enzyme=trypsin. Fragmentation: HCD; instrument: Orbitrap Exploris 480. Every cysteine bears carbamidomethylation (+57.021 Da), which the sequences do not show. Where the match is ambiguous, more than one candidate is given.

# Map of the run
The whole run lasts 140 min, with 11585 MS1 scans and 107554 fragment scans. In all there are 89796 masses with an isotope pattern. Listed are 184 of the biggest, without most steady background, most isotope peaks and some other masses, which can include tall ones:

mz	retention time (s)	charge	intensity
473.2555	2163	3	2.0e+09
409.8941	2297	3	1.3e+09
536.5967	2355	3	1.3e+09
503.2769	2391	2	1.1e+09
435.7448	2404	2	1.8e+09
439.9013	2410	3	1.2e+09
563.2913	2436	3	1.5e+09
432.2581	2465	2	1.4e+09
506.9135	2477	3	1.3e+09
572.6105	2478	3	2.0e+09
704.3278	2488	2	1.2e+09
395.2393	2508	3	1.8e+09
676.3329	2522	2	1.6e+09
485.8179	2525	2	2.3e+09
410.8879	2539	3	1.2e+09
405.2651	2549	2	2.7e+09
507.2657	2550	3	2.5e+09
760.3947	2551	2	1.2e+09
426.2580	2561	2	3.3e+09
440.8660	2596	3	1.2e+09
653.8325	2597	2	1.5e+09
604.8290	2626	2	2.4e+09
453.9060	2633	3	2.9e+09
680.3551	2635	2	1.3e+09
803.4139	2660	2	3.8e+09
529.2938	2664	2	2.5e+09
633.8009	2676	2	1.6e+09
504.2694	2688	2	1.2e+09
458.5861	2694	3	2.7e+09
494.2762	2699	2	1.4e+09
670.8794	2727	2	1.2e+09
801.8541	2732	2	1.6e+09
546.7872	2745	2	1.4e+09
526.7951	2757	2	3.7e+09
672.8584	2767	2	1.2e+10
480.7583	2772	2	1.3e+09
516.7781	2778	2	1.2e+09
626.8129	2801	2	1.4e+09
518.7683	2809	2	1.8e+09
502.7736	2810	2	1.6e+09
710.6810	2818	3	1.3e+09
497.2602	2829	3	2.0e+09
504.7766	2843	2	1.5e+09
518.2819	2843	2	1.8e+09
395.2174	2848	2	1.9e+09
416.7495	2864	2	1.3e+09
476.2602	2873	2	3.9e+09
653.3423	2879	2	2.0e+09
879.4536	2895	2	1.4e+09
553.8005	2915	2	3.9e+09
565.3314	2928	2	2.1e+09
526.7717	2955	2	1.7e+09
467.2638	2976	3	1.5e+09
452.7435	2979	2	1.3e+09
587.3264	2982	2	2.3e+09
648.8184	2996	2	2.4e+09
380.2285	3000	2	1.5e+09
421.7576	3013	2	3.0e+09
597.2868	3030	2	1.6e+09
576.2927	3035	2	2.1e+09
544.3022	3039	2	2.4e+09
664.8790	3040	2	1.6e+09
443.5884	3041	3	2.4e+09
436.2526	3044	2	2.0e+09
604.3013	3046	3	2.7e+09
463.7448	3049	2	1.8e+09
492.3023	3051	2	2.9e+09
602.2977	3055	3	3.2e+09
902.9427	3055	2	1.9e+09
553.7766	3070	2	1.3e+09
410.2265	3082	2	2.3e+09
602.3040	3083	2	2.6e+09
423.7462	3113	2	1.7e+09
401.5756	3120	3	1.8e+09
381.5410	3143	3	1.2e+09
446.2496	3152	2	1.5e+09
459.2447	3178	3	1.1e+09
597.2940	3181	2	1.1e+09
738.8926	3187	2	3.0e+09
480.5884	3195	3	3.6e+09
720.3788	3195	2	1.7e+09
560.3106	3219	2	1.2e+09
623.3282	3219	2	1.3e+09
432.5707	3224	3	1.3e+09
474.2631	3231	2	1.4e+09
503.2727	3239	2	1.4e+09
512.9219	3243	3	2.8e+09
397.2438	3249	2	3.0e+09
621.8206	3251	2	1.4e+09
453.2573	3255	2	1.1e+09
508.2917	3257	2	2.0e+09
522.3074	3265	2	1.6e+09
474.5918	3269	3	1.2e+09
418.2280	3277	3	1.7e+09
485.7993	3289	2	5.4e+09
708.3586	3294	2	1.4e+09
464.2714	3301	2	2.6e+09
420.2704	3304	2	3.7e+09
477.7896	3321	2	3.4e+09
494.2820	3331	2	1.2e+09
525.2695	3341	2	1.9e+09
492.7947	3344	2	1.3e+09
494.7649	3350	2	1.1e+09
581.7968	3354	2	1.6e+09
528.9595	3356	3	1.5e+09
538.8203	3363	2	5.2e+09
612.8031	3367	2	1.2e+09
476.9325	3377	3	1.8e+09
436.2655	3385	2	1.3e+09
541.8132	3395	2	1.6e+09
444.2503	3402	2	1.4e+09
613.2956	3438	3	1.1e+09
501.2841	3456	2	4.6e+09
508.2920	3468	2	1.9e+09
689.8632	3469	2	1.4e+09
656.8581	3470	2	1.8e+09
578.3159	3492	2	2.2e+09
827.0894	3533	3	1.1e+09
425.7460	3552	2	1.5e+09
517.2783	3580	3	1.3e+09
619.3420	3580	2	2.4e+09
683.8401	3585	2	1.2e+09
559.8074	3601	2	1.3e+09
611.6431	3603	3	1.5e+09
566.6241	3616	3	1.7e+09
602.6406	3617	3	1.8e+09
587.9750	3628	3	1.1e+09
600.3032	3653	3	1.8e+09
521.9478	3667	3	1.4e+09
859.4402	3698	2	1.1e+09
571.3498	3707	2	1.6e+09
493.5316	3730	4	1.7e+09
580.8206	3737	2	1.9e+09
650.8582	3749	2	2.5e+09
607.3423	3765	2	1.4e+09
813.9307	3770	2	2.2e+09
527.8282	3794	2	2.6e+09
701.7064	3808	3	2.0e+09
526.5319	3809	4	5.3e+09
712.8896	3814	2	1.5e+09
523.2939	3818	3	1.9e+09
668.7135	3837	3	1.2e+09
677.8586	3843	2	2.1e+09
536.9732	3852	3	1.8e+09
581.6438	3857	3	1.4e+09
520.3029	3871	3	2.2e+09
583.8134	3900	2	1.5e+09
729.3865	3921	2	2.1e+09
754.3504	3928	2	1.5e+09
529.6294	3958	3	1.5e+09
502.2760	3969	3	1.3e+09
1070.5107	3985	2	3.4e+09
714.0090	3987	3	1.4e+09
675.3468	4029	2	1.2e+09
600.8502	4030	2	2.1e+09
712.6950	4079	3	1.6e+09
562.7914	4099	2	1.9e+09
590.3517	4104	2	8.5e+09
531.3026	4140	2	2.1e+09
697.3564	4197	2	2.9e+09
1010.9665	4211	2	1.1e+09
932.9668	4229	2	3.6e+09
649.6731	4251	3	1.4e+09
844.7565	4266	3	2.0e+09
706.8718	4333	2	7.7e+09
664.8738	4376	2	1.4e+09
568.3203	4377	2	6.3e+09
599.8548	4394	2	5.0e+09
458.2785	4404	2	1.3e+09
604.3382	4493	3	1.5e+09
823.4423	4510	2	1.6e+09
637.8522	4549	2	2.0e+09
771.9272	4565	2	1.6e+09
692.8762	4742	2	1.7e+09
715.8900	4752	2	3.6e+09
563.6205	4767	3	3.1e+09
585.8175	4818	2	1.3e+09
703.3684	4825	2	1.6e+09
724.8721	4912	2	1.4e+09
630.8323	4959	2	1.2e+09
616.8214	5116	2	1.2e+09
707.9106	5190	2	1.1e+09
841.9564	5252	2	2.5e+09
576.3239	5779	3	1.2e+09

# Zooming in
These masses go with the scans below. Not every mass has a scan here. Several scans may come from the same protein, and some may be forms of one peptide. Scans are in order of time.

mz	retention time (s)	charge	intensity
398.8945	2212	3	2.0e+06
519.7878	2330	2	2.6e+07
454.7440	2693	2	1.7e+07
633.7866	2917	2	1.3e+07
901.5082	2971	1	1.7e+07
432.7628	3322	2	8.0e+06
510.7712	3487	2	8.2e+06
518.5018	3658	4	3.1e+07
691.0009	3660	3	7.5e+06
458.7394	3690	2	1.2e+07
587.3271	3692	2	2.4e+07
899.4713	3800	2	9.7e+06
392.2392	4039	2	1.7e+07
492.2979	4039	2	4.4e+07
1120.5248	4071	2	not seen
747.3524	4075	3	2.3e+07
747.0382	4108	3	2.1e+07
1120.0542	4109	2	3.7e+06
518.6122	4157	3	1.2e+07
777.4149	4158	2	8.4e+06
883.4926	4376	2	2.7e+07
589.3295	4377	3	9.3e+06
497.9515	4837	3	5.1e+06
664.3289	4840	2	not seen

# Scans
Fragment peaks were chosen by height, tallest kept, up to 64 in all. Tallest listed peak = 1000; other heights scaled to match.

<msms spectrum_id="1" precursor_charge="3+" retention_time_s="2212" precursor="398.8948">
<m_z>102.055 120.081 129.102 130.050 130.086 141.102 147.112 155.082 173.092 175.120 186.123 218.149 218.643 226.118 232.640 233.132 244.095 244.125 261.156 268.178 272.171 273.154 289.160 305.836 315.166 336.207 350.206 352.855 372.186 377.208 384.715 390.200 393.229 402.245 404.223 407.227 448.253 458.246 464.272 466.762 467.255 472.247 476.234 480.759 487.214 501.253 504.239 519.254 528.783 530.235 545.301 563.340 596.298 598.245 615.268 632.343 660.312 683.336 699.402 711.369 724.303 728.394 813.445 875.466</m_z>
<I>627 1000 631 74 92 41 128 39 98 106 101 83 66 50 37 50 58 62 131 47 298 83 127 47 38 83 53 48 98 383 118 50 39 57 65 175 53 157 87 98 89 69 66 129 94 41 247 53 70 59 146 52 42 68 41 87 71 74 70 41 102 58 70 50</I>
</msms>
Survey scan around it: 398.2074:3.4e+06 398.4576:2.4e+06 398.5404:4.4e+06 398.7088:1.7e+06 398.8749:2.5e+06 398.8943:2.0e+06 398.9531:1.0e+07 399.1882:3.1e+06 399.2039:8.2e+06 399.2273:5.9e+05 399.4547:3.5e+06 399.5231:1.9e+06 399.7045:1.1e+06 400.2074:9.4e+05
Annotated peaks: y1 +R 175.12, y4 +SSV 448.25, y5 +P 545.30, y5(2+) 273.15, y6 +S 632.34, b4 464.27, b4(2+) 232.64, b5 +V 563.34
Top candidate: RHGLVSPSSVR
Match probability: 0.90
From: ATP-binding protein (DWX27_14160, A0A3E4KPK1, Bacteroides intestinalis)

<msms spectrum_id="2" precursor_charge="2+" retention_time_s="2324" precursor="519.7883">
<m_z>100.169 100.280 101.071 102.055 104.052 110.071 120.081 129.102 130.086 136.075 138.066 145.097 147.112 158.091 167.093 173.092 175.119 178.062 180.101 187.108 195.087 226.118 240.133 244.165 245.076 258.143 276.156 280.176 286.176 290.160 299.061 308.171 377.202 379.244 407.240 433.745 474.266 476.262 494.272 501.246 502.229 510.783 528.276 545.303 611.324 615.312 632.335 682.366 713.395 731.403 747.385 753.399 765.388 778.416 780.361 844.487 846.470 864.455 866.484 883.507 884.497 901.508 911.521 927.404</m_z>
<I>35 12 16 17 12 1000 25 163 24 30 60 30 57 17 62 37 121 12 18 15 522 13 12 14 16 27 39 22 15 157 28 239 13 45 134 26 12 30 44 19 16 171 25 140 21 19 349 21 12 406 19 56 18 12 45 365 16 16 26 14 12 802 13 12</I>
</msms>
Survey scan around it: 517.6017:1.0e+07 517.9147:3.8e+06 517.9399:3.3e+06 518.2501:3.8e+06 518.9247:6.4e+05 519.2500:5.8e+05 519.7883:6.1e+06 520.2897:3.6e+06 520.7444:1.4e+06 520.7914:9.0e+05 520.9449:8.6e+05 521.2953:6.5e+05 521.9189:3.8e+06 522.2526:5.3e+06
Compared with scan 1, the neutral mass is about 156.10 Da lighter. Shared peaks include that scan's y1, y5 and y6. Shifted by that mass: scan 1's b4 to 308.17 (b3 here), b5 to 407.24 (b4 here).
Annotated peaks: y1 +R 175.12, y5 545.30, y6 +S 632.34, y7 +V 731.40, y8 +L 844.49, y9 +G 901.51, b2 +HG 195.09, b3 +L 308.17, b4 +V 407.24, b5 +S 494.27, b8 +PSS 765.39, b9 +V 864.46, y1-NH3 158.09, y5-NH3 528.28, y6-NH3 615.31, y7-H2O 713.40, b3-H2O 290.16, b5-H2O 476.26, a2 167.09, a3 280.18, a4 379.24, p-H2O(2+) 510.78, internal VS 187.11, Imm-H 110.07
Top candidate: HGLVSPSSVR
Match probability: 0.99
From: ATP-binding protein (DWX27_14160, A0A3E4KPK1, Bacteroides intestinalis)

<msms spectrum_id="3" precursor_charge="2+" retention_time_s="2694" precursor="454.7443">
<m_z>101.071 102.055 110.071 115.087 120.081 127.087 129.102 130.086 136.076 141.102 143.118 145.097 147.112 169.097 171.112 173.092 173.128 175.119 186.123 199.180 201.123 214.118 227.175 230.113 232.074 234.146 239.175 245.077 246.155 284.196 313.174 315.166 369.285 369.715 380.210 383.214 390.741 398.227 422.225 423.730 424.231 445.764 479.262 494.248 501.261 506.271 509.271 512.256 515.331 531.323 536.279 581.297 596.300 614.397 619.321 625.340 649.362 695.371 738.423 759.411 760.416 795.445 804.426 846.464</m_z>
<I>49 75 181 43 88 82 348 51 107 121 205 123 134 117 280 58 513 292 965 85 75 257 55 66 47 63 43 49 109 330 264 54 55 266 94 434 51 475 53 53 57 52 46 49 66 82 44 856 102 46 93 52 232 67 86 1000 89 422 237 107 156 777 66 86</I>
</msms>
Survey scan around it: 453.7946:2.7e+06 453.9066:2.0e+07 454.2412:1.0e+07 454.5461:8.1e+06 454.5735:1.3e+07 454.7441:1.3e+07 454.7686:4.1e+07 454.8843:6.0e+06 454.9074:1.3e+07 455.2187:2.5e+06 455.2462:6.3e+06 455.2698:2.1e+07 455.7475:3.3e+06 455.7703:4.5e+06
Annotated peaks: y1 +K 147.11, y2 +S 234.15, y5 +GAF 509.27, y6 +S 596.30, y7 +V 695.37, b2 +NV 214.12, y1-H2O 129.10, y1-NH3 130.09, a2 186.12, Imm-F 120.08
Top candidate: NVVSGAFSK
Match probability: 0.99
From: ATP-binding protein (DWX27_14160, A0A3E4KPK1, Bacteroides intestinalis)
Further peaks fit a co-eluting peptide: LGLLEHAR (2+, m/z 454.77): b2 171.11, y1 175.12, y2 246.16, b3 284.20, y3 383.21, y4 512.26, y5 625.34, y6 738.42, y7 795.45

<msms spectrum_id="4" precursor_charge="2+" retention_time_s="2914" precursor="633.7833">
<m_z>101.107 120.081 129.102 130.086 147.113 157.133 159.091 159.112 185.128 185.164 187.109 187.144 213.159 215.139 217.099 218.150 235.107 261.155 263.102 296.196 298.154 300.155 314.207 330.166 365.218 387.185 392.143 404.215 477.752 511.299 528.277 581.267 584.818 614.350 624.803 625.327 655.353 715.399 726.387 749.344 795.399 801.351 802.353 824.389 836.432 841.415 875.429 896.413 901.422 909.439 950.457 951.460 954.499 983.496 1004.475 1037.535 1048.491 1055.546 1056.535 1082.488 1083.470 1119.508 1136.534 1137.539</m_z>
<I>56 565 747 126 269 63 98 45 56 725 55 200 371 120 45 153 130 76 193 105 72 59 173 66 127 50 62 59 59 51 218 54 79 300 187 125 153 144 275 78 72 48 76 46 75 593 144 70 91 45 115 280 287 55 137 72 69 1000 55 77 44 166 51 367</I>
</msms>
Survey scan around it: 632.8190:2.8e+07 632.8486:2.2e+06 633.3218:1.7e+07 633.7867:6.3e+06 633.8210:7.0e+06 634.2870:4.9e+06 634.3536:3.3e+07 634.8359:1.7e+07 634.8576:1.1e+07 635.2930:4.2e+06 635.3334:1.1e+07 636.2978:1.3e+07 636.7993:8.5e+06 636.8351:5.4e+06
Annotated peaks: y1 +K 147.11, y3 +QE 404.22, y5 +PI 614.35, y6 +T 715.40, y7 +C 875.43, y8 +E 1004.48, y9 +D 1119.51, b2 +FD 263.10, b3 +E 392.14, y1-H2O 129.10, y1-NH3 130.09, y3-NH3 387.19, a2 235.11, Imm-K 101.11, Imm-F 120.08
Top candidate: FDECTPIQEK
Match probability: 0.99
From: ATP-dependent helicase (DWX27_05165, A0A3E4L124, Bacteroides intestinalis)
Further peaks fit a co-eluting peptide: VITLDAGSHLNK (2+, m/z 634.35): b2 213.16, y2 261.16, b3 314.21, y4 511.30, y6 655.35, y7 726.39, y8 841.42, y9 954.50, y10 1055.55

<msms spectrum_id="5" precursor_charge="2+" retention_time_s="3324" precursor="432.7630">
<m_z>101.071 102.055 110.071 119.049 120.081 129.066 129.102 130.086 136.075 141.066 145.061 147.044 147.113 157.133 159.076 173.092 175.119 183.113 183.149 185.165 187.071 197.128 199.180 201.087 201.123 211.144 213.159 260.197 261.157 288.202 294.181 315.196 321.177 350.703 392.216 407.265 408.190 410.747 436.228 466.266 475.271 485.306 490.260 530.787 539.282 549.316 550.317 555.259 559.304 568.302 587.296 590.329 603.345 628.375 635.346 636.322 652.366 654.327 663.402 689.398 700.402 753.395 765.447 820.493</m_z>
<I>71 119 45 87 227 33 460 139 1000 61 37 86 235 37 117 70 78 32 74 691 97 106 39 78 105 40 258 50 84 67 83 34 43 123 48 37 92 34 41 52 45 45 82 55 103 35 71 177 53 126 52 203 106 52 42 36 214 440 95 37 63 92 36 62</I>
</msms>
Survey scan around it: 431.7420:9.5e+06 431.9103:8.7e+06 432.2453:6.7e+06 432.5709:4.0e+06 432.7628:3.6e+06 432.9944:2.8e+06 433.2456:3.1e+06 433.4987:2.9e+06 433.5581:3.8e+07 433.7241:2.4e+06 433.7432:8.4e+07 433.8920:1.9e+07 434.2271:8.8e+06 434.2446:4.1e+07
Annotated peaks: y1 +K 147.11, y3 +SS 321.18, y4 +A 392.22, y5 +F 539.28, y6 +I 652.37, y7 +I 765.45, b2 +VI 213.16, y1-H2O 129.10, y1-NH3 130.09, b7-H2O 700.40, a2 185.17, Imm-F 120.08
Top candidate: VIIFASSK
Match probability: 0.99
From: ATP-dependent helicase (DWX27_05165, A0A3E4L124, Bacteroides intestinalis)
Further peaks fit a co-eluting peptide: LVVFM[+15.9949]NK (2+, m/z 433.74): y2 261.16, y3 408.19, y4 555.26, y5 654.33, y6 753.40

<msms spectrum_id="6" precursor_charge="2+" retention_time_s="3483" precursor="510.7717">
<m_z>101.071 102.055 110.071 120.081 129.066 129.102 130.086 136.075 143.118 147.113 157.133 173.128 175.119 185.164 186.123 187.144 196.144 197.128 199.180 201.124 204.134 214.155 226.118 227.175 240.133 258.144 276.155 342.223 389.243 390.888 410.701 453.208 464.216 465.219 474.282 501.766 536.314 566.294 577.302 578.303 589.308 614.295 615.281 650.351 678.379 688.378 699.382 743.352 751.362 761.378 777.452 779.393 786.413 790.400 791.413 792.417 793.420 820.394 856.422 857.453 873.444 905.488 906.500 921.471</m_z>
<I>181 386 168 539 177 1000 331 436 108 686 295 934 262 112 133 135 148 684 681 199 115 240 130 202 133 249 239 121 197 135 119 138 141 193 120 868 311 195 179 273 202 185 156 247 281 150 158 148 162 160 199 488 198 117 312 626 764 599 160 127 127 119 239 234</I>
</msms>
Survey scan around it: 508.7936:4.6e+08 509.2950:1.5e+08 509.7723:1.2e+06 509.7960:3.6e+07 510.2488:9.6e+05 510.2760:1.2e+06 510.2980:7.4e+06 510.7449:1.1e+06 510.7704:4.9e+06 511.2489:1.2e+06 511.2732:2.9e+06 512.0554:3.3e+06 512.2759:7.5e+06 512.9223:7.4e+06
Annotated peaks: y1 +K 147.11, y2 +E 276.16, y3 +L 389.24, y5 +NF 650.35, y6 +E 779.39, y1-H2O 129.10, y1-NH3 130.09, y2-H2O 258.14, y6-H2O 761.38, b5-H2O 614.30, b5-NH3 615.28, b7-H2O 856.42, a1 101.07, a2 214.16, p-H2O(2+) 501.77, Imm-E 102.06, Imm-F 120.08
Top candidate: QIENFLEK
Match probability: 0.99
From: ATP-dependent helicase (DWX27_05165, A0A3E4L124, Bacteroides intestinalis)

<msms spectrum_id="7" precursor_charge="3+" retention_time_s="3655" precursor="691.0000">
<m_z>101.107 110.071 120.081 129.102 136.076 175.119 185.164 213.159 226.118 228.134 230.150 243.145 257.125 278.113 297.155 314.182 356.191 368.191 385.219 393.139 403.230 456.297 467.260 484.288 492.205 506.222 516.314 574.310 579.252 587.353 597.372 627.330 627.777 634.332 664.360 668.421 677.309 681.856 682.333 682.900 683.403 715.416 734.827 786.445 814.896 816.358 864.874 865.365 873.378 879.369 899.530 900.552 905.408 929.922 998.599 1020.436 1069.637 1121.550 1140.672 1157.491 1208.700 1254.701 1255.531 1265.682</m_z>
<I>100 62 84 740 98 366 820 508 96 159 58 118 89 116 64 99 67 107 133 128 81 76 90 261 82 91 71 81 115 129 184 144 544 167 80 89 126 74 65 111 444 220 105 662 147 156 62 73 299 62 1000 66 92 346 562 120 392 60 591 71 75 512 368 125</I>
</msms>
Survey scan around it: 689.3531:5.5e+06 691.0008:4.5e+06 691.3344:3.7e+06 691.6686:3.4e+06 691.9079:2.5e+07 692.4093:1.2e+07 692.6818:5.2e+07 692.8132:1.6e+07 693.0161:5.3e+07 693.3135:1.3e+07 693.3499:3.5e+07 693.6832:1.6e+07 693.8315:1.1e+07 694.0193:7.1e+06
Annotated peaks: y1 +R 175.12, y4 +YVH 574.31, y7 +SED 905.41, y8 +D 1020.44, y9 +H 1157.49, y9(2+) 579.25, y10(2+) +P 627.78, y11(2+) +V 677.31, y12(2+) +D 734.83, y13(2+) +Y 816.36, y14(2+) +N 873.38, y15(2+) +I 929.92, b2 +LV 213.16, y14-NH3(2+) 864.87, a2 185.16, internal NYD 393.14, internal NYDV 492.21, internal INYD 506.22, Imm-H 110.07, Imm-Y 136.08
Top candidate: LVINYDVPHDSEDYVHR
Match probability: 0.99
From: ATP-dependent helicase (DWX27_05165, A0A3E4L124, Bacteroides intestinalis)
Further peaks fit a co-eluting peptide: KNAAVLAQALIDR (2+, m/z 691.91): b2 243.15, b3 314.18, b4 385.22, y3 403.23, b5 484.29, y4 516.31, y5 587.35, b6 597.37, y7 786.45, y8 899.53, y9 998.60, y10 1069.64, y11 1140.67, b12 1208.70

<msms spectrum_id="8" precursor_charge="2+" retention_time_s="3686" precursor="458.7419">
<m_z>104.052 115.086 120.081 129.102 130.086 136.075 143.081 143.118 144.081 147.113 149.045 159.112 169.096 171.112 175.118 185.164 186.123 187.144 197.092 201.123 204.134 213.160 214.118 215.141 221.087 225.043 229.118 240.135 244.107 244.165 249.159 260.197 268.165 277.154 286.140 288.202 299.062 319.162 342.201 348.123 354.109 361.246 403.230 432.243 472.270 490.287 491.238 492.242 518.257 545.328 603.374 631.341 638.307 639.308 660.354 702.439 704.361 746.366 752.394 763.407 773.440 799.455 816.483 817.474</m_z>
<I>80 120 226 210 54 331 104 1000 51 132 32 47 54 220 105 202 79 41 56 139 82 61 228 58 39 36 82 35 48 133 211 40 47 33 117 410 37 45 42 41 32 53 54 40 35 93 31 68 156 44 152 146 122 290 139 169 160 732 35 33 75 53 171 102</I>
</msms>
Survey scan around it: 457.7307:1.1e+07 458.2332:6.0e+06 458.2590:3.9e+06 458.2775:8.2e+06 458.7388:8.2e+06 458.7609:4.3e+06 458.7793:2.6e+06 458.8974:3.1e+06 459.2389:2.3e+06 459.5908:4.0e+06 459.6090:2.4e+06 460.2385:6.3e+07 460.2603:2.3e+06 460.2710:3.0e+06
Annotated peaks: y1 +R 175.12, y2 +I 288.20, y3 +D 403.23, y4 +D 518.26, y5 +I 631.34, y6 +D 746.37, b2 +GI 171.11, b3 +D 286.14, a2 143.12, internal IDI 342.20
Top candidate: GIDIDDIR
Match probability: 0.99
From: ATP-dependent helicase (DWX27_05165, A0A3E4L124, Bacteroides intestinalis)
Further peaks fit a co-eluting peptide: AAIDLIDGK (2+, m/z 458.26): b2 143.08, y1 147.11, y2 204.13, y3 319.16, y4 432.24, y5 545.33, y6 660.35, y7 773.44

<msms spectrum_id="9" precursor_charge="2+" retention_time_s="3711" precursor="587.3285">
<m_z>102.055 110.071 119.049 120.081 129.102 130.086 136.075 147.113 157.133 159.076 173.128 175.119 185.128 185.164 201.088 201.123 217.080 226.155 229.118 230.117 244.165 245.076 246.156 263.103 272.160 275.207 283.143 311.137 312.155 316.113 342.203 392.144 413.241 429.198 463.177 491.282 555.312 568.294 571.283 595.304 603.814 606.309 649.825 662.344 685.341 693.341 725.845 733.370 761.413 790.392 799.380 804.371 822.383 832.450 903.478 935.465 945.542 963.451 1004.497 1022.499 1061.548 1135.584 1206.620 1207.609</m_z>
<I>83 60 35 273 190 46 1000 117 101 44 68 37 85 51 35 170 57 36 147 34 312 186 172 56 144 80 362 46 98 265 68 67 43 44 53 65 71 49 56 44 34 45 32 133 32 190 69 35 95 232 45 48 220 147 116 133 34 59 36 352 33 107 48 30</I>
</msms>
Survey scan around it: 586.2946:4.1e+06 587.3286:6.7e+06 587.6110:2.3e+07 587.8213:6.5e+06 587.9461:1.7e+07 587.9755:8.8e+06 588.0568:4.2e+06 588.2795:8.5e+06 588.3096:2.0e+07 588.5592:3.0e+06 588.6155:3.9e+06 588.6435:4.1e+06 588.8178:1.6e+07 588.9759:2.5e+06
Annotated peaks: y1 +K 147.11, y7 662.34, y8 +V 761.41, y9 +A 832.45, y10 +I 945.54, b2 +DL 229.12, b3 +I 342.20, b4 +A 413.24, y1-H2O 129.10, y1-NH3 130.09, a2 201.12
Top candidate: DLIAVAQTGTGK
Match probability: 0.85
Lower-ranked matches: anything else 0.15
From: ATP-dependent helicase (DWX27_05165, A0A3E4L124, Bacteroides intestinalis)
Further peaks fit a co-eluting peptide: YFDEALSLESDSEKK (3+, m/z 587.61): y2 275.21, b2 311.14, y4 491.28, y5 606.31, y6 693.34, y7 822.38, y8 935.47, y9 1022.50, y10 1135.58, y11 1206.62

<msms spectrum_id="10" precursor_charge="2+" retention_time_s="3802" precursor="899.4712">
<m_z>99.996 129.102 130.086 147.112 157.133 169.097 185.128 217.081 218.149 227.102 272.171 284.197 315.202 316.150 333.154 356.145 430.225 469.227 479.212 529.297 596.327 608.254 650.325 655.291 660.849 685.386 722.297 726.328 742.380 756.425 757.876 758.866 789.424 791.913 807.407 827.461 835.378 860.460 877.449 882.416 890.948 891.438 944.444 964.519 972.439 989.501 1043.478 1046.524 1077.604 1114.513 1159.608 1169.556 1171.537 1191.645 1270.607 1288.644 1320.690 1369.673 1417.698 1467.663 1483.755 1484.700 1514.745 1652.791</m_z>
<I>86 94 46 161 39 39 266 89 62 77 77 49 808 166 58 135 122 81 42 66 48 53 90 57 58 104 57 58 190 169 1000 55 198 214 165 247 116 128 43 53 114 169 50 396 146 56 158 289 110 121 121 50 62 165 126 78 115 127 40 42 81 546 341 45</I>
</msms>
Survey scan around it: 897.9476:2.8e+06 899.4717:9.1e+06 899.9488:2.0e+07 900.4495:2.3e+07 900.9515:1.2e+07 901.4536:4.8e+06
Annotated peaks: y2 +PR 272.17, y6 789.42, y7 +A 860.46, y8 +E 989.50, y9 +G 1046.52, y10 +L 1159.61, y11 +E 1288.64, y12 +E 1417.70, y13 +P 1514.75, y13(2+) 757.88, y14(2+) +V 807.41, b2 +IA 185.13, b3 +V 284.20, a2 157.13, internal PEE 356.15, internal PEEL 469.23, internal PEELGE 655.29
Top candidate: IAVPEELGEAPEYKPR
Match probability: 0.99
From: ATP-dependent helicase (DWX27_05165, A0A3E4L124, Bacteroides intestinalis)
Further peaks fit a co-eluting peptide: TDVYENLHAAGVVDPAK (2+, m/z 899.95): y1 147.11, b2 217.08, y2 218.15, y3 315.20, b3 316.15, y4 430.23, b4 479.21, y5 529.30, b5 608.25, y7 685.39, b6 722.30, y8 756.43, y9 827.46, b7 835.38, y10 964.52, b8 972.44, b9 1043.48, y11 1077.60, b10 1114.51, b11 1171.54, y12 1191.65, b12 1270.61, y13 1320.69, b13 1369.67, y14 1483.76, b14 1484.70, b16 1652.79

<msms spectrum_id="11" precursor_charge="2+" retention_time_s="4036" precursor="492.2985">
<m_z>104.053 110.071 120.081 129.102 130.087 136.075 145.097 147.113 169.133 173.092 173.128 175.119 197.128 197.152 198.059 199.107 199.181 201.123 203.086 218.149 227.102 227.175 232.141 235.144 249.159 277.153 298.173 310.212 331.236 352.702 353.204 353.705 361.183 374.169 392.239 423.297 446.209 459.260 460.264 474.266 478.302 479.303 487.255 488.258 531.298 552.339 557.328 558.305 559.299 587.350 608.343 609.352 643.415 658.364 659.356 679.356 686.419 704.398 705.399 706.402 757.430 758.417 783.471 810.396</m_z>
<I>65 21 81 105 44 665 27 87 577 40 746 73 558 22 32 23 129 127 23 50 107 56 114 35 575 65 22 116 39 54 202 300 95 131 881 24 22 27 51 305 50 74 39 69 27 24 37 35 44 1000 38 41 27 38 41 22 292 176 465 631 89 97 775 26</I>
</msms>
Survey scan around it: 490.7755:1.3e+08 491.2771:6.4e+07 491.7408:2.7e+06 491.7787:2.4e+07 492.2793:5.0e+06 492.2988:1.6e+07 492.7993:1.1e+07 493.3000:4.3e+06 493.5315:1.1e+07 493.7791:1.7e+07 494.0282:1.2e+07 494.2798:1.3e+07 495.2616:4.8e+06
Annotated peaks: y1 +R 175.12, y2 +G 232.14, y3 +E 361.18, y4 +L 474.27, y5 +I 587.35, y6 +V 686.42, y7 +P 783.47, y7(2+) 392.24, b2 +SI 201.12, b3 +P 298.17, a2 173.13, internal PV-CO 169.13, internal PV 197.13, internal IL-CO 199.18, internal IL 227.18, internal IPV 310.21, internal IPVI 423.30, internal PVILE 552.34
Top candidate: SIPVILEGR
Match probability: 0.99
From: ATP-dependent helicase (DWX27_05165, A0A3E4L124, Bacteroides intestinalis)

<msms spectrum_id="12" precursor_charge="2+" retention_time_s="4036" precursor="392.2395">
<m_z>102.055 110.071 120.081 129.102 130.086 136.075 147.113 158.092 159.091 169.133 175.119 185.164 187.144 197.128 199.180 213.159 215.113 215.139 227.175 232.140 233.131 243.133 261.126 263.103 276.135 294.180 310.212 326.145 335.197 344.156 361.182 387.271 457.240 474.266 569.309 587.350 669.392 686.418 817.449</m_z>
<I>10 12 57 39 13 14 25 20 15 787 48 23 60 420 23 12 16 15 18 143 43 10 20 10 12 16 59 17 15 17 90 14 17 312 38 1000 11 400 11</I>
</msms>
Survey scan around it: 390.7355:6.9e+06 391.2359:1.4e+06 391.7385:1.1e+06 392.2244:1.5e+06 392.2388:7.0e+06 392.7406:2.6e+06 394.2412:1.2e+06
Against scan 11, this peptide measures about 200.12 Da lighter. The two peak together, so the shorter may have broken off the longer in the ion source. Shared peaks include scan 11's y1, y2, y3, y4, y5 and y6.
Annotated peaks: y1 +R 175.12, y2 +G 232.14, y3 +E 361.18, y4 +L 474.27, y5 +I 587.35, y5(2+) 294.18, y6 +V 686.42, b2 +PV 197.13, b3 +I 310.21, y1-NH3 158.09, y2-NH3 215.11, y3-NH3 344.16, y4-NH3 457.24, y6-NH3 669.39, y6-NH3(2+) 335.20, a2 169.13, internal VI-CO 185.16, internal IL-CO 199.18, internal VI 213.16, internal LE-CO 215.14, internal IL 227.18, internal LE 243.13, Imm-E 102.06
Top candidate: PVILEGR
Match probability: 0.99
From: ATP-dependent helicase (DWX27_05165, A0A3E4L124, Bacteroides intestinalis)

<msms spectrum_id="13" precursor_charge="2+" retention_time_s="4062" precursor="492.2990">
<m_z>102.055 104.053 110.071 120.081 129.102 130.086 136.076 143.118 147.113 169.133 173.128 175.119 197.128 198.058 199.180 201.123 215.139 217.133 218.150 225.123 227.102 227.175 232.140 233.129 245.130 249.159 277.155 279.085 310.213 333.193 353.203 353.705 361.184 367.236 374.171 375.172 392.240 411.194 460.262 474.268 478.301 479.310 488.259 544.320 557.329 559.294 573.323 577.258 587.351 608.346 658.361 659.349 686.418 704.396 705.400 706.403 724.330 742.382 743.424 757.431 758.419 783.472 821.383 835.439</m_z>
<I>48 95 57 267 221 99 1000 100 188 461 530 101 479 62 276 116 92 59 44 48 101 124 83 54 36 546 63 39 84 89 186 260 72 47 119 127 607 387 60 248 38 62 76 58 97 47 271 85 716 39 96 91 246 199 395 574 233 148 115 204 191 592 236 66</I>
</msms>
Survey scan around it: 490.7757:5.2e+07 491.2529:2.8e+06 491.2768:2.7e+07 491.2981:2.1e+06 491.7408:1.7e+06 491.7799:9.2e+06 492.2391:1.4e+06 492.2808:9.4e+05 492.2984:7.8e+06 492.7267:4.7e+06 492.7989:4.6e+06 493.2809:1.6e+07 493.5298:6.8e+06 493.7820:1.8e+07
Same precursor as scan 11 and at about the same time. Shared peaks include that scan's y1, y2, y3, y4, y5, y6, y7 and y7(2+).
Annotated peaks: y1 +R 175.12, y2 +G 232.14, y3 +E 361.18, y4 +L 474.27, y5 +I 587.35, y6 +V 686.42, y7 +P 783.47, y7(2+) 392.24, b2 +SI 201.12, a2 173.13, internal IPV 310.21, Imm-E 102.06
Top candidate: SIPVILEGR
Match probability: 0.99
From: ATP-dependent helicase (DWX27_05165, A0A3E4L124, Bacteroides intestinalis)

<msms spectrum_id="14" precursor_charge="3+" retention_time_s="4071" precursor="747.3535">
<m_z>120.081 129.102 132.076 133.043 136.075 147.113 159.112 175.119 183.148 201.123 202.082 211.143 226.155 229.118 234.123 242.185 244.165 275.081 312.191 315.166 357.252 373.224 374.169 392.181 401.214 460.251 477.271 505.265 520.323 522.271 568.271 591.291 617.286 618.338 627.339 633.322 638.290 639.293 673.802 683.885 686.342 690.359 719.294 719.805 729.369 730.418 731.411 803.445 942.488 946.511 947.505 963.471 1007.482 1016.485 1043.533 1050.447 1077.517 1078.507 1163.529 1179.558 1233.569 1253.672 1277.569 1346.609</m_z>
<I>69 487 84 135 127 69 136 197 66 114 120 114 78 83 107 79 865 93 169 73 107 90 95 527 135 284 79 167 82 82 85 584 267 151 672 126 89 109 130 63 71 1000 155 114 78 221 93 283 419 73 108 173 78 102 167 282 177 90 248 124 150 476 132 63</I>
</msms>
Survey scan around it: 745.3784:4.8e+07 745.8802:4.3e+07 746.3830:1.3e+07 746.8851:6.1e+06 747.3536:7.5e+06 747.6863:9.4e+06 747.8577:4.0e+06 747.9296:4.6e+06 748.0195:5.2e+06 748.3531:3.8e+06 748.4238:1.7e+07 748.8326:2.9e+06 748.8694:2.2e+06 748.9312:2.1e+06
Annotated peaks: y1 +R 175.12, y3 +PT 373.22, y4 +S 460.25, y5 +M 591.29, y6 +V 690.36, y7 +I 803.45, y8 +C 963.47, y9 +N 1077.52, b2 +LS 201.12, b6 638.29, b10 1050.45, b11 +I 1163.53, b12 +N 1277.57, b12(2+) 639.29, Imm-C(cam) 133.04
Top candidate: LSEGNHPEDAINCIVMSPTR
Match probability: 0.99
From: ATP-dependent helicase (DWX27_05165, A0A3E4L124, Bacteroides intestinalis)

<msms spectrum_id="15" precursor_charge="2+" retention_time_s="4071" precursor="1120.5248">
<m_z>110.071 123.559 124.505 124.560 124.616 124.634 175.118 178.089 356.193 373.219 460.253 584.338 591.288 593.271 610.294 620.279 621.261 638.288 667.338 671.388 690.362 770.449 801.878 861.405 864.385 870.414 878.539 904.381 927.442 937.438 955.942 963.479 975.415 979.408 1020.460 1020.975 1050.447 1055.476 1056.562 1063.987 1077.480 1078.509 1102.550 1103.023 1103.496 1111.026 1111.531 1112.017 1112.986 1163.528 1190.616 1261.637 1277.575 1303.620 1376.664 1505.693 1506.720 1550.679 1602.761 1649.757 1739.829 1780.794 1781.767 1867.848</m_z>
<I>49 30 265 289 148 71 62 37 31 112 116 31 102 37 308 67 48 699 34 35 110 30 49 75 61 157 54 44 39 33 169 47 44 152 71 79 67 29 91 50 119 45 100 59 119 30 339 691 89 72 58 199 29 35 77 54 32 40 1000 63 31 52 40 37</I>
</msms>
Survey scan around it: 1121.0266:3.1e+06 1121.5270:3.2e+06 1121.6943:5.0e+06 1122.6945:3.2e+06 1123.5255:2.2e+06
Same neutral mass as scan 14, at another charge and at about the same time. Shared peaks include that scan's b11, b12, y1, y3, y4, y5, y6 and y8.
Annotated peaks: y1 +R 175.12, y3 +PT 373.22, y4 +S 460.25, y5 +M 591.29, y6 +V 690.36, y8 +CI 963.48, y10 +IN 1190.62, y11 +A 1261.64, y12 +D 1376.66, y13 +E 1505.69, y14 +P 1602.76, y14(2+) 801.88, y15 +H 1739.83, y15(2+) 870.41, y16(2+) +N 927.44, y17(2+) +G 955.94, y18(2+) +E 1020.46, y19(2+) +S 1063.99, b6 638.29, b8 +PE 864.39, b9 +D 979.41, b10 +A 1050.45, b11 +I 1163.53, b12 +N 1277.58, b14 +CI 1550.68, b15 +V 1649.76, b16 +M 1780.79, b17 +S 1867.85, y3-NH3 356.19, y15-H2O(2+) 861.41, y19-NH3(2+) 1055.48, b6-H2O 620.28, b6-NH3 621.26, a6 610.29, p-H2O(2+) 1111.53, p-NH3(2+) 1112.02, Imm-H 110.07
Top candidate: LSEGNHPEDAINCIVMSPTR
Match probability: 0.99
From: ATP-dependent helicase (DWX27_05165, A0A3E4L124, Bacteroides intestinalis)

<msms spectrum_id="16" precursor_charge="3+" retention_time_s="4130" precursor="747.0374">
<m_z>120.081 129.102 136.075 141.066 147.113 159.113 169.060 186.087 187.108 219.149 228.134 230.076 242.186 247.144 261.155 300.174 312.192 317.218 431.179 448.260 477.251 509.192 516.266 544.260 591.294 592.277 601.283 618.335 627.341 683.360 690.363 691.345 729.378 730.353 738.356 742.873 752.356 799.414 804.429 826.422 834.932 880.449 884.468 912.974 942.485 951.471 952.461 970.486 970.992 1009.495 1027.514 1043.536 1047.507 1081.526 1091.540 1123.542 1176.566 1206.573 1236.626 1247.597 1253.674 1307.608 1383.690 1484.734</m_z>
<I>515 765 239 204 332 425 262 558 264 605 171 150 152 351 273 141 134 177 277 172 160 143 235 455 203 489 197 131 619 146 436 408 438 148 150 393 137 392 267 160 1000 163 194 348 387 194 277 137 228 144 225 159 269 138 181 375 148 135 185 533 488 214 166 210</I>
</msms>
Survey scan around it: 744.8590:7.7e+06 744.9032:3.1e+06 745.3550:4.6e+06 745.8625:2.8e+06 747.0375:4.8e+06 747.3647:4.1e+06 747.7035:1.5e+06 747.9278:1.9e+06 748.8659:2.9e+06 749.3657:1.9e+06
Annotated peaks: y1 +K 147.11, y6 752.36, y7 +K 880.45, y8 +E 1009.50, y9 +N 1123.54, y10 +I 1236.63, y11 +F 1383.69, y12 +T 1484.73, y12(2+) 742.87, y13(2+) +L 799.41, y14(2+) +A 834.93, y15(2+) +V 884.47, y16(2+) +G 912.97, y17(2+) +D 970.49, y18(2+) +N 1027.51, b2 +AN 186.09, y1-H2O 129.10, y14-NH3(2+) 826.42, b2-NH3 169.06, internal GVA 228.13, Imm-F 120.08, y17(2+) isotope 970.99
Top candidate: ANNDGVALTFINEKEQSNFK
Match probability: 0.99
From: ATP-dependent helicase (DWX27_05165, A0A3E4L124, Bacteroides intestinalis)

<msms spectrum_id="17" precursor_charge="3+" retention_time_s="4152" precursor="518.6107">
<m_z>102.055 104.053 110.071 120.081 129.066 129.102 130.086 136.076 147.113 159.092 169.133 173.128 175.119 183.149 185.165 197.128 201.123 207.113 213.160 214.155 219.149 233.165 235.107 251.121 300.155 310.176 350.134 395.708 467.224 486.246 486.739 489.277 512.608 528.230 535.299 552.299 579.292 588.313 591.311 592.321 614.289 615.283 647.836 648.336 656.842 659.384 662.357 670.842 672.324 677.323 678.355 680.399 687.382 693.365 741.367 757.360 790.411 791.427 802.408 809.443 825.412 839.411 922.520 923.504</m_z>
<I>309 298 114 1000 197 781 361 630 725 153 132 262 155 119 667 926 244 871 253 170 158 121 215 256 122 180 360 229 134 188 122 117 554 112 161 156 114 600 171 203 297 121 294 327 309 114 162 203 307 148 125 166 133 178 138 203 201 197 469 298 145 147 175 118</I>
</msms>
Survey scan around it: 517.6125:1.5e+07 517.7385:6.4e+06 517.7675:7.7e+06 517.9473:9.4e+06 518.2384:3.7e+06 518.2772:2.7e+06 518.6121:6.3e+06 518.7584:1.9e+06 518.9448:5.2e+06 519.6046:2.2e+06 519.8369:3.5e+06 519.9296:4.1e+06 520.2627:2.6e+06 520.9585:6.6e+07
Relative to scan 6, this peptide measures about 533.28 Da heavier. Shared peaks include scan 6's y1. Shifted by that mass: that scan's y2 to 809.44 (y6 here), y3 to 922.52 (y7 here).
Annotated peaks: y1 +K 147.11, y2 +Y 310.18, y4 +EI 552.30, y5 +K 680.40, y6 +E 809.44, y7 +L 922.52, y8(2+) +F 535.30, y9(2+) +N 592.32, y10(2+) +E 656.84, y1-H2O 129.10, y1-NH3 130.09, y6-H2O 791.43, y10-H2O(2+) 647.84, b4-H2O 467.22, b5-H2O 614.29, a2 214.16, p-H2O(3+) 512.61, Imm-E 102.06, Imm-F 120.08, Imm-Y 136.08, y10-H2O(2+) isotope 648.34
Top candidate: QIENFLEKEIYK
Match probability: 0.99
From: ATP-dependent helicase (DWX27_05165, A0A3E4L124, Bacteroides intestinalis)

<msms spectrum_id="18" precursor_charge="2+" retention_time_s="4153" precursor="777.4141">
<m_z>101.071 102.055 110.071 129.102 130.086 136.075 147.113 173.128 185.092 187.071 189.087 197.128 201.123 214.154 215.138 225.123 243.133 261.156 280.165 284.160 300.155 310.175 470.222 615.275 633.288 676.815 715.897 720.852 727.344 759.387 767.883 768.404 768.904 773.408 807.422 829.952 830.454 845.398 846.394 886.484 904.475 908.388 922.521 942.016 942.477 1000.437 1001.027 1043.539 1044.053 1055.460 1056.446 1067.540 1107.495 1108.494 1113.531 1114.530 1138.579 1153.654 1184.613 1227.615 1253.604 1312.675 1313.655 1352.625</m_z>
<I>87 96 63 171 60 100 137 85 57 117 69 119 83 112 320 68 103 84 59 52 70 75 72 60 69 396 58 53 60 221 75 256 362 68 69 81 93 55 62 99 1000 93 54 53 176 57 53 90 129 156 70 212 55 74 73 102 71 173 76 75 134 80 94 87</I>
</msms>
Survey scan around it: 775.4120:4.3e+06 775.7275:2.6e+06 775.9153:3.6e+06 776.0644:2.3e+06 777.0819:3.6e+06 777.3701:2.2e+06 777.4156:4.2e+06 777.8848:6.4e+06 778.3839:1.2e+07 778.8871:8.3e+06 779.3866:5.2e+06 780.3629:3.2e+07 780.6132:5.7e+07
Same neutral mass as scan 17, at another charge and at about the same time. Shared peaks include scan 17's y1, y2 and y7.
Annotated peaks: y1 +K 147.11, y2 +Y 310.18, y7 922.52, y10 +ENF 1312.68, y1-H2O 129.10, y1-NH3 130.09, b2-NH3 225.12, b5-NH3 615.28, b9-NH3 1114.53, b10-NH3 1227.62, a1 101.07, a2 214.15, p-H2O(2+) 768.40, p-NH3(2+) 768.90, Imm-E 102.06, Imm-Y 136.08
Top candidate: QIENFLEKEIYK
Match probability: 0.90
From: ATP-dependent helicase (DWX27_05165, A0A3E4L124, Bacteroides intestinalis)
Further peaks fit a co-eluting peptide: TSIDAYPPYSIEAK (2+, m/z 777.89): b2 189.09, y7 807.42, y8 904.48, y9 1067.54, y10 1138.58, y11 1253.60

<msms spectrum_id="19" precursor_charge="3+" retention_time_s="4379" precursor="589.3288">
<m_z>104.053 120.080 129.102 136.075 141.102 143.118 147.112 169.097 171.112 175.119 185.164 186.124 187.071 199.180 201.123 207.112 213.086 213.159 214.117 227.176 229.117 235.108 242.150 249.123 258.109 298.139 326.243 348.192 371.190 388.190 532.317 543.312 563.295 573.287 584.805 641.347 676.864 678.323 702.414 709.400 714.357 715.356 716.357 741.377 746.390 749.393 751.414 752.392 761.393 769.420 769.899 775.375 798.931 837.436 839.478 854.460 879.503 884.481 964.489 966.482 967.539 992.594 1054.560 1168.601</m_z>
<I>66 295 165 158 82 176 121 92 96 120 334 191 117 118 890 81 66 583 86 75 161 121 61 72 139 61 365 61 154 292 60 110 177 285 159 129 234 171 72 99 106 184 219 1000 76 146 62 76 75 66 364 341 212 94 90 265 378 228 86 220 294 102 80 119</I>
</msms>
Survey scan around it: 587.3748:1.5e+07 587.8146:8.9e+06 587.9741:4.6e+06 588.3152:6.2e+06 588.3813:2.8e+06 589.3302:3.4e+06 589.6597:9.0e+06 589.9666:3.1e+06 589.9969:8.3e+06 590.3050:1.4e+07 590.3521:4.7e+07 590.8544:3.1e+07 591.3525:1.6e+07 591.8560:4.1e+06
Annotated peaks: y1 +K 147.11, y5 543.31, y8 +LNN 884.48, b2 +IQ 242.15, b7 769.42, y1-H2O 129.10, b7-H2O 751.41, b7-NH3 752.39
Top candidate: IQQLANTILNNPAEVK
Match probability: 0.90
From: ATP-dependent helicase (DWX27_05165, A0A3E4L124, Bacteroides intestinalis)
Further peaks fit a co-eluting peptide: GLVQRPIDLPDGSMIR (3+, m/z 589.66): b2 171.11, y1 175.12, y5 563.30, y6 678.32, y7 775.38, b8 879.50

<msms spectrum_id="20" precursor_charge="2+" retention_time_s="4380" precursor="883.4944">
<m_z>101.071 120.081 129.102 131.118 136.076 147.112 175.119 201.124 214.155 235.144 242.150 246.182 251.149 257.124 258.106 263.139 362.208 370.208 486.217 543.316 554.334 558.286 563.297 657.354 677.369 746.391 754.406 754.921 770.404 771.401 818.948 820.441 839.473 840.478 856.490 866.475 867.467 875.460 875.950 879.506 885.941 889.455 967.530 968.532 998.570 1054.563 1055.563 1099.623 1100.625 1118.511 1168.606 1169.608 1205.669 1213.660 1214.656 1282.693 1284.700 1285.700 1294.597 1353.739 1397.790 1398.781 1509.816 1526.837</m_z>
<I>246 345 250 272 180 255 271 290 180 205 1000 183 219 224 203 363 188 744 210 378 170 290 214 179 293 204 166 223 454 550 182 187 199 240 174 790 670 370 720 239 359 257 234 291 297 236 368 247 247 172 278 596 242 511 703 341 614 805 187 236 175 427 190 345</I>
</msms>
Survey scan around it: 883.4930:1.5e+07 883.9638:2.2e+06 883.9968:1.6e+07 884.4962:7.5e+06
Same neutral mass as scan 19, at another charge and at about the same time. Recurring here: scan 19's b2, y1 and y5.
Annotated peaks: y1 +K 147.11, y2 +V 246.18, y5 +PAE 543.32, y6 +N 657.35, y7 +N 771.40, b2 +IQ 242.15, b3 +Q 370.21, b5 +LA 554.33, y1-H2O 129.10, y8-H2O 866.48, y8-NH3 867.47, y14-NH3(2+) 754.41, b11-H2O 1205.67, a2 214.16, Imm-Q 101.07
Top candidate: IQQLANTILNNPAEVK
Match probability: 0.99
From: ATP-dependent helicase (DWX27_05165, A0A3E4L124, Bacteroides intestinalis)

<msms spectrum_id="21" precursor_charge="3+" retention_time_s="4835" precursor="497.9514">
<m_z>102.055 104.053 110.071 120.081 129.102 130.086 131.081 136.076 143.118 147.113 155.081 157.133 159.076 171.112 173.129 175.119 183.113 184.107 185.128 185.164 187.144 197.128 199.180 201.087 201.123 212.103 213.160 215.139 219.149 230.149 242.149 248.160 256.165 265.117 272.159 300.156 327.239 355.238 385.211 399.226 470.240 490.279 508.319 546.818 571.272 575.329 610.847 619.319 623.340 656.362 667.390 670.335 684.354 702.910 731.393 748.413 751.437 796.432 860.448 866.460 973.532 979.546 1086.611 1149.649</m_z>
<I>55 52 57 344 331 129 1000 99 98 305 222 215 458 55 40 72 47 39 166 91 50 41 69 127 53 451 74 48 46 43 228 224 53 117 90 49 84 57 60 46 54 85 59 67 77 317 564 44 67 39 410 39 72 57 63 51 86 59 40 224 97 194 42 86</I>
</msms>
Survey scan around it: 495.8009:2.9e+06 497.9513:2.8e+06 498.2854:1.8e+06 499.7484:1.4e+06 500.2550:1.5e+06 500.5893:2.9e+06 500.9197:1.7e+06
Annotated peaks: y1 +K 147.11, y2 +T 248.16, y5 +DFI 623.34, y6 +K 751.44, y7 +D 866.46, y8 +L 979.55, y8(2+) 490.28, y9(2+) +L 546.82, y10 +G 1149.65, y10(2+) 575.33, y11(2+) +A 610.85, y12(2+) +L 667.39, y13(2+) +A 702.91, b2 +SA 159.08, b3 +L 272.16, y1-H2O 129.10, y1-NH3 130.09, y2-H2O 230.15, a2 131.08, internal GL-CO 143.12, internal AL-CO 157.13, internal GL 171.11, internal AL 185.13, internal IT-CO 187.14, internal IT-H2O 197.13, internal IT 215.14, internal LAG 242.15, internal ALA 256.17, internal GLLD 399.23, Imm-F 120.08
Top candidate: SALAGLLDKDFITK
Match probability: 0.99
From: ATP-binding protein (DWX27_14160, A0A3E4KPK1, Bacteroides intestinalis)

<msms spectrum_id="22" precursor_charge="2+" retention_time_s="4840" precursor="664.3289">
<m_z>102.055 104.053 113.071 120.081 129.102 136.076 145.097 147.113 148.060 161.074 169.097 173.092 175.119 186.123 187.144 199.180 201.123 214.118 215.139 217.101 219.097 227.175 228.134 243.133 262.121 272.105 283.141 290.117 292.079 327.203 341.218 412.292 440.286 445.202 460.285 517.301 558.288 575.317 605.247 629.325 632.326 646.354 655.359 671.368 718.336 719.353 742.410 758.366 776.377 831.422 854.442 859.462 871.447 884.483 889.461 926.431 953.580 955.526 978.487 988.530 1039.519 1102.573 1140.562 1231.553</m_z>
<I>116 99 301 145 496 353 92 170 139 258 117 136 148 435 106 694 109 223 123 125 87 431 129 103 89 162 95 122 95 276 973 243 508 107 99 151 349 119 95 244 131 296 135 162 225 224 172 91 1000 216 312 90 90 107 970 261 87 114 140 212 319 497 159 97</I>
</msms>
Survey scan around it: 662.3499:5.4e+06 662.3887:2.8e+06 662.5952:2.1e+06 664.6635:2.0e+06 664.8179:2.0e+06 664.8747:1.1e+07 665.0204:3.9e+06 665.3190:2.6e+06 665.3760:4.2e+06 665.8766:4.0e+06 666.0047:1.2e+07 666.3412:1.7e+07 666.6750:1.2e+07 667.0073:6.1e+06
Annotated peaks: y1 +R 175.12, y5 605.25, y6 +L 718.34, y7 +I 831.42, y8 +F 978.49, b2-H2O 169.10, Imm-E 102.06, Imm-F 120.08, Imm-Y 136.08
Top candidate: VSYFILDEADR
Match probability: 0.90
From: ATP-dependent helicase (DWX27_05165, A0A3E4L124, Bacteroides intestinalis)
Further peaks fit a co-eluting peptide: IINVLGSDGKLAE (2+, m/z 664.87): y1 148.06, y2 219.10, b2 227.18, b3 341.22, b4 440.29, y5 517.30, y6 632.33, y7 719.35, y8 776.38, y9 889.46, y10 988.53, y11 1102.57

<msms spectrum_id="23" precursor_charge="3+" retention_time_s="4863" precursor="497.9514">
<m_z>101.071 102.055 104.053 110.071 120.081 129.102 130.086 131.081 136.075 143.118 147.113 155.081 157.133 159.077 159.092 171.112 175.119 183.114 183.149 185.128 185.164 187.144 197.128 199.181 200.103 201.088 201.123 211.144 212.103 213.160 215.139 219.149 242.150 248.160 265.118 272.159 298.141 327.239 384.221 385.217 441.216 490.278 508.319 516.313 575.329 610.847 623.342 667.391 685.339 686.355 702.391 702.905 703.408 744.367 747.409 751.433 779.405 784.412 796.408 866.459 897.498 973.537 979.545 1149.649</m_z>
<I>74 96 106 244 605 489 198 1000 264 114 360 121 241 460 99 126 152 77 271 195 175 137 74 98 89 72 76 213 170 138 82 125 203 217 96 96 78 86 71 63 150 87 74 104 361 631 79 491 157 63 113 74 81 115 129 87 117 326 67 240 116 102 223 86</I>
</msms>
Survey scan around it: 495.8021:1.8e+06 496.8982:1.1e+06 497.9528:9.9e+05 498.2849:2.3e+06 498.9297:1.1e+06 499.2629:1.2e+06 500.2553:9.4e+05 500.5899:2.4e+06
Same precursor as scan 21 and at about the same time. The peaks in common include scan 21's y7, y8, y8(2+), y10, y10(2+), y11(2+), y12(2+) and y13(2+).
Annotated peaks: y1 +K 147.11, y2 +T 248.16, y5 +DFI 623.34, y6 +K 751.43, y7 +D 866.46, y8 +L 979.55, y8(2+) 490.28, y10 +GL 1149.65, y10(2+) 575.33, y11(2+) +A 610.85, y12(2+) +L 667.39, y13(2+) +A 702.91, b2 +SA 159.08, b3 +L 272.16, y1-H2O 129.10, y1-NH3 130.09, a2 131.08, internal GL-CO 143.12, internal AL-CO 157.13, internal GL 171.11, internal AL 185.13, internal IT-CO 187.14, internal IT-H2O 197.13, internal IT 215.14, internal LAG 242.15, Imm-F 120.08, y13(2+) isotope 703.41
Top candidate: SALAGLLDKDFITK
Match probability: 0.99
From: ATP-binding protein (DWX27_14160, A0A3E4KPK1, Bacteroides intestinalis)

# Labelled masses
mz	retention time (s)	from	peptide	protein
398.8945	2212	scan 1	RHGLVSPSSVR	ATP-binding protein (A0A3E4KPK1)
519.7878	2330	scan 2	HGLVSPSSVR	ATP-binding protein (A0A3E4KPK1)
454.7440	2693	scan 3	NVVSGAFSK	ATP-binding protein (A0A3E4KPK1)
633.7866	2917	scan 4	FDECTPIQEK	ATP-dependent helicase (A0A3E4L124)
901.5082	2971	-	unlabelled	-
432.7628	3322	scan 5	VIIFASSK	ATP-dependent helicase (A0A3E4L124)
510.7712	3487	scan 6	QIENFLEK	ATP-dependent helicase (A0A3E4L124)
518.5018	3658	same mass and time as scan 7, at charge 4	LVINYDVPHDSEDYVHR	ATP-dependent helicase (A0A3E4L124)
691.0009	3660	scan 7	LVINYDVPHDSEDYVHR	ATP-dependent helicase (A0A3E4L124)
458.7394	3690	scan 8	GIDIDDIR	ATP-dependent helicase (A0A3E4L124)
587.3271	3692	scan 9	DLIAVAQTGTGK	ATP-dependent helicase (A0A3E4L124)
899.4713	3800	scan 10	IAVPEELGEAPEYKPR	ATP-dependent helicase (A0A3E4L124)
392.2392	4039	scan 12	PVILEGR	ATP-dependent helicase (A0A3E4L124)
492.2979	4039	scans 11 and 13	SIPVILEGR	ATP-dependent helicase (A0A3E4L124)
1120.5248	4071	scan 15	LSEGNHPEDAINCIVMSPTR	ATP-dependent helicase (A0A3E4L124)
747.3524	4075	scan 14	LSEGNHPEDAINCIVMSPTR	ATP-dependent helicase (A0A3E4L124)
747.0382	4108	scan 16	ANNDGVALTFINEKEQSNFK	ATP-dependent helicase (A0A3E4L124)
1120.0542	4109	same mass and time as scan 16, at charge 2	ANNDGVALTFINEKEQSNFK	ATP-dependent helicase (A0A3E4L124)
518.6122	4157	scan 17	QIENFLEKEIYK	ATP-dependent helicase (A0A3E4L124)
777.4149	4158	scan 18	QIENFLEKEIYK	ATP-dependent helicase (A0A3E4L124)
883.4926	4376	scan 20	IQQLANTILNNPAEVK	ATP-dependent helicase (A0A3E4L124)
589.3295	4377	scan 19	IQQLANTILNNPAEVK	ATP-dependent helicase (A0A3E4L124)
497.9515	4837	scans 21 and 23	SALAGLLDKDFITK	ATP-binding protein (A0A3E4KPK1)
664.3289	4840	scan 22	VSYFILDEADR	ATP-dependent helicase (A0A3E4L124)

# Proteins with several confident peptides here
- Scans 1, 2, 3, 21 and 23: 4 peptides of ATP-binding protein (DWX27_14160, A0A3E4KPK1, Bacteroides intestinalis). These scans cover residues 349-382 of its 403 residues.
- Scans 4, 5, 6, 7, 8, 9, 10, 11, 12, 13, 14, 15, 16, 17, 18, 19, 20 and 22: 14 peptides of ATP-dependent helicase (DWX27_05165, A0A3E4L124, Bacteroides intestinalis). These scans cover residues 21-51, 63-82, 150-160, 194-209, 247-254, 307-331 and 338-385 of its 428 residues.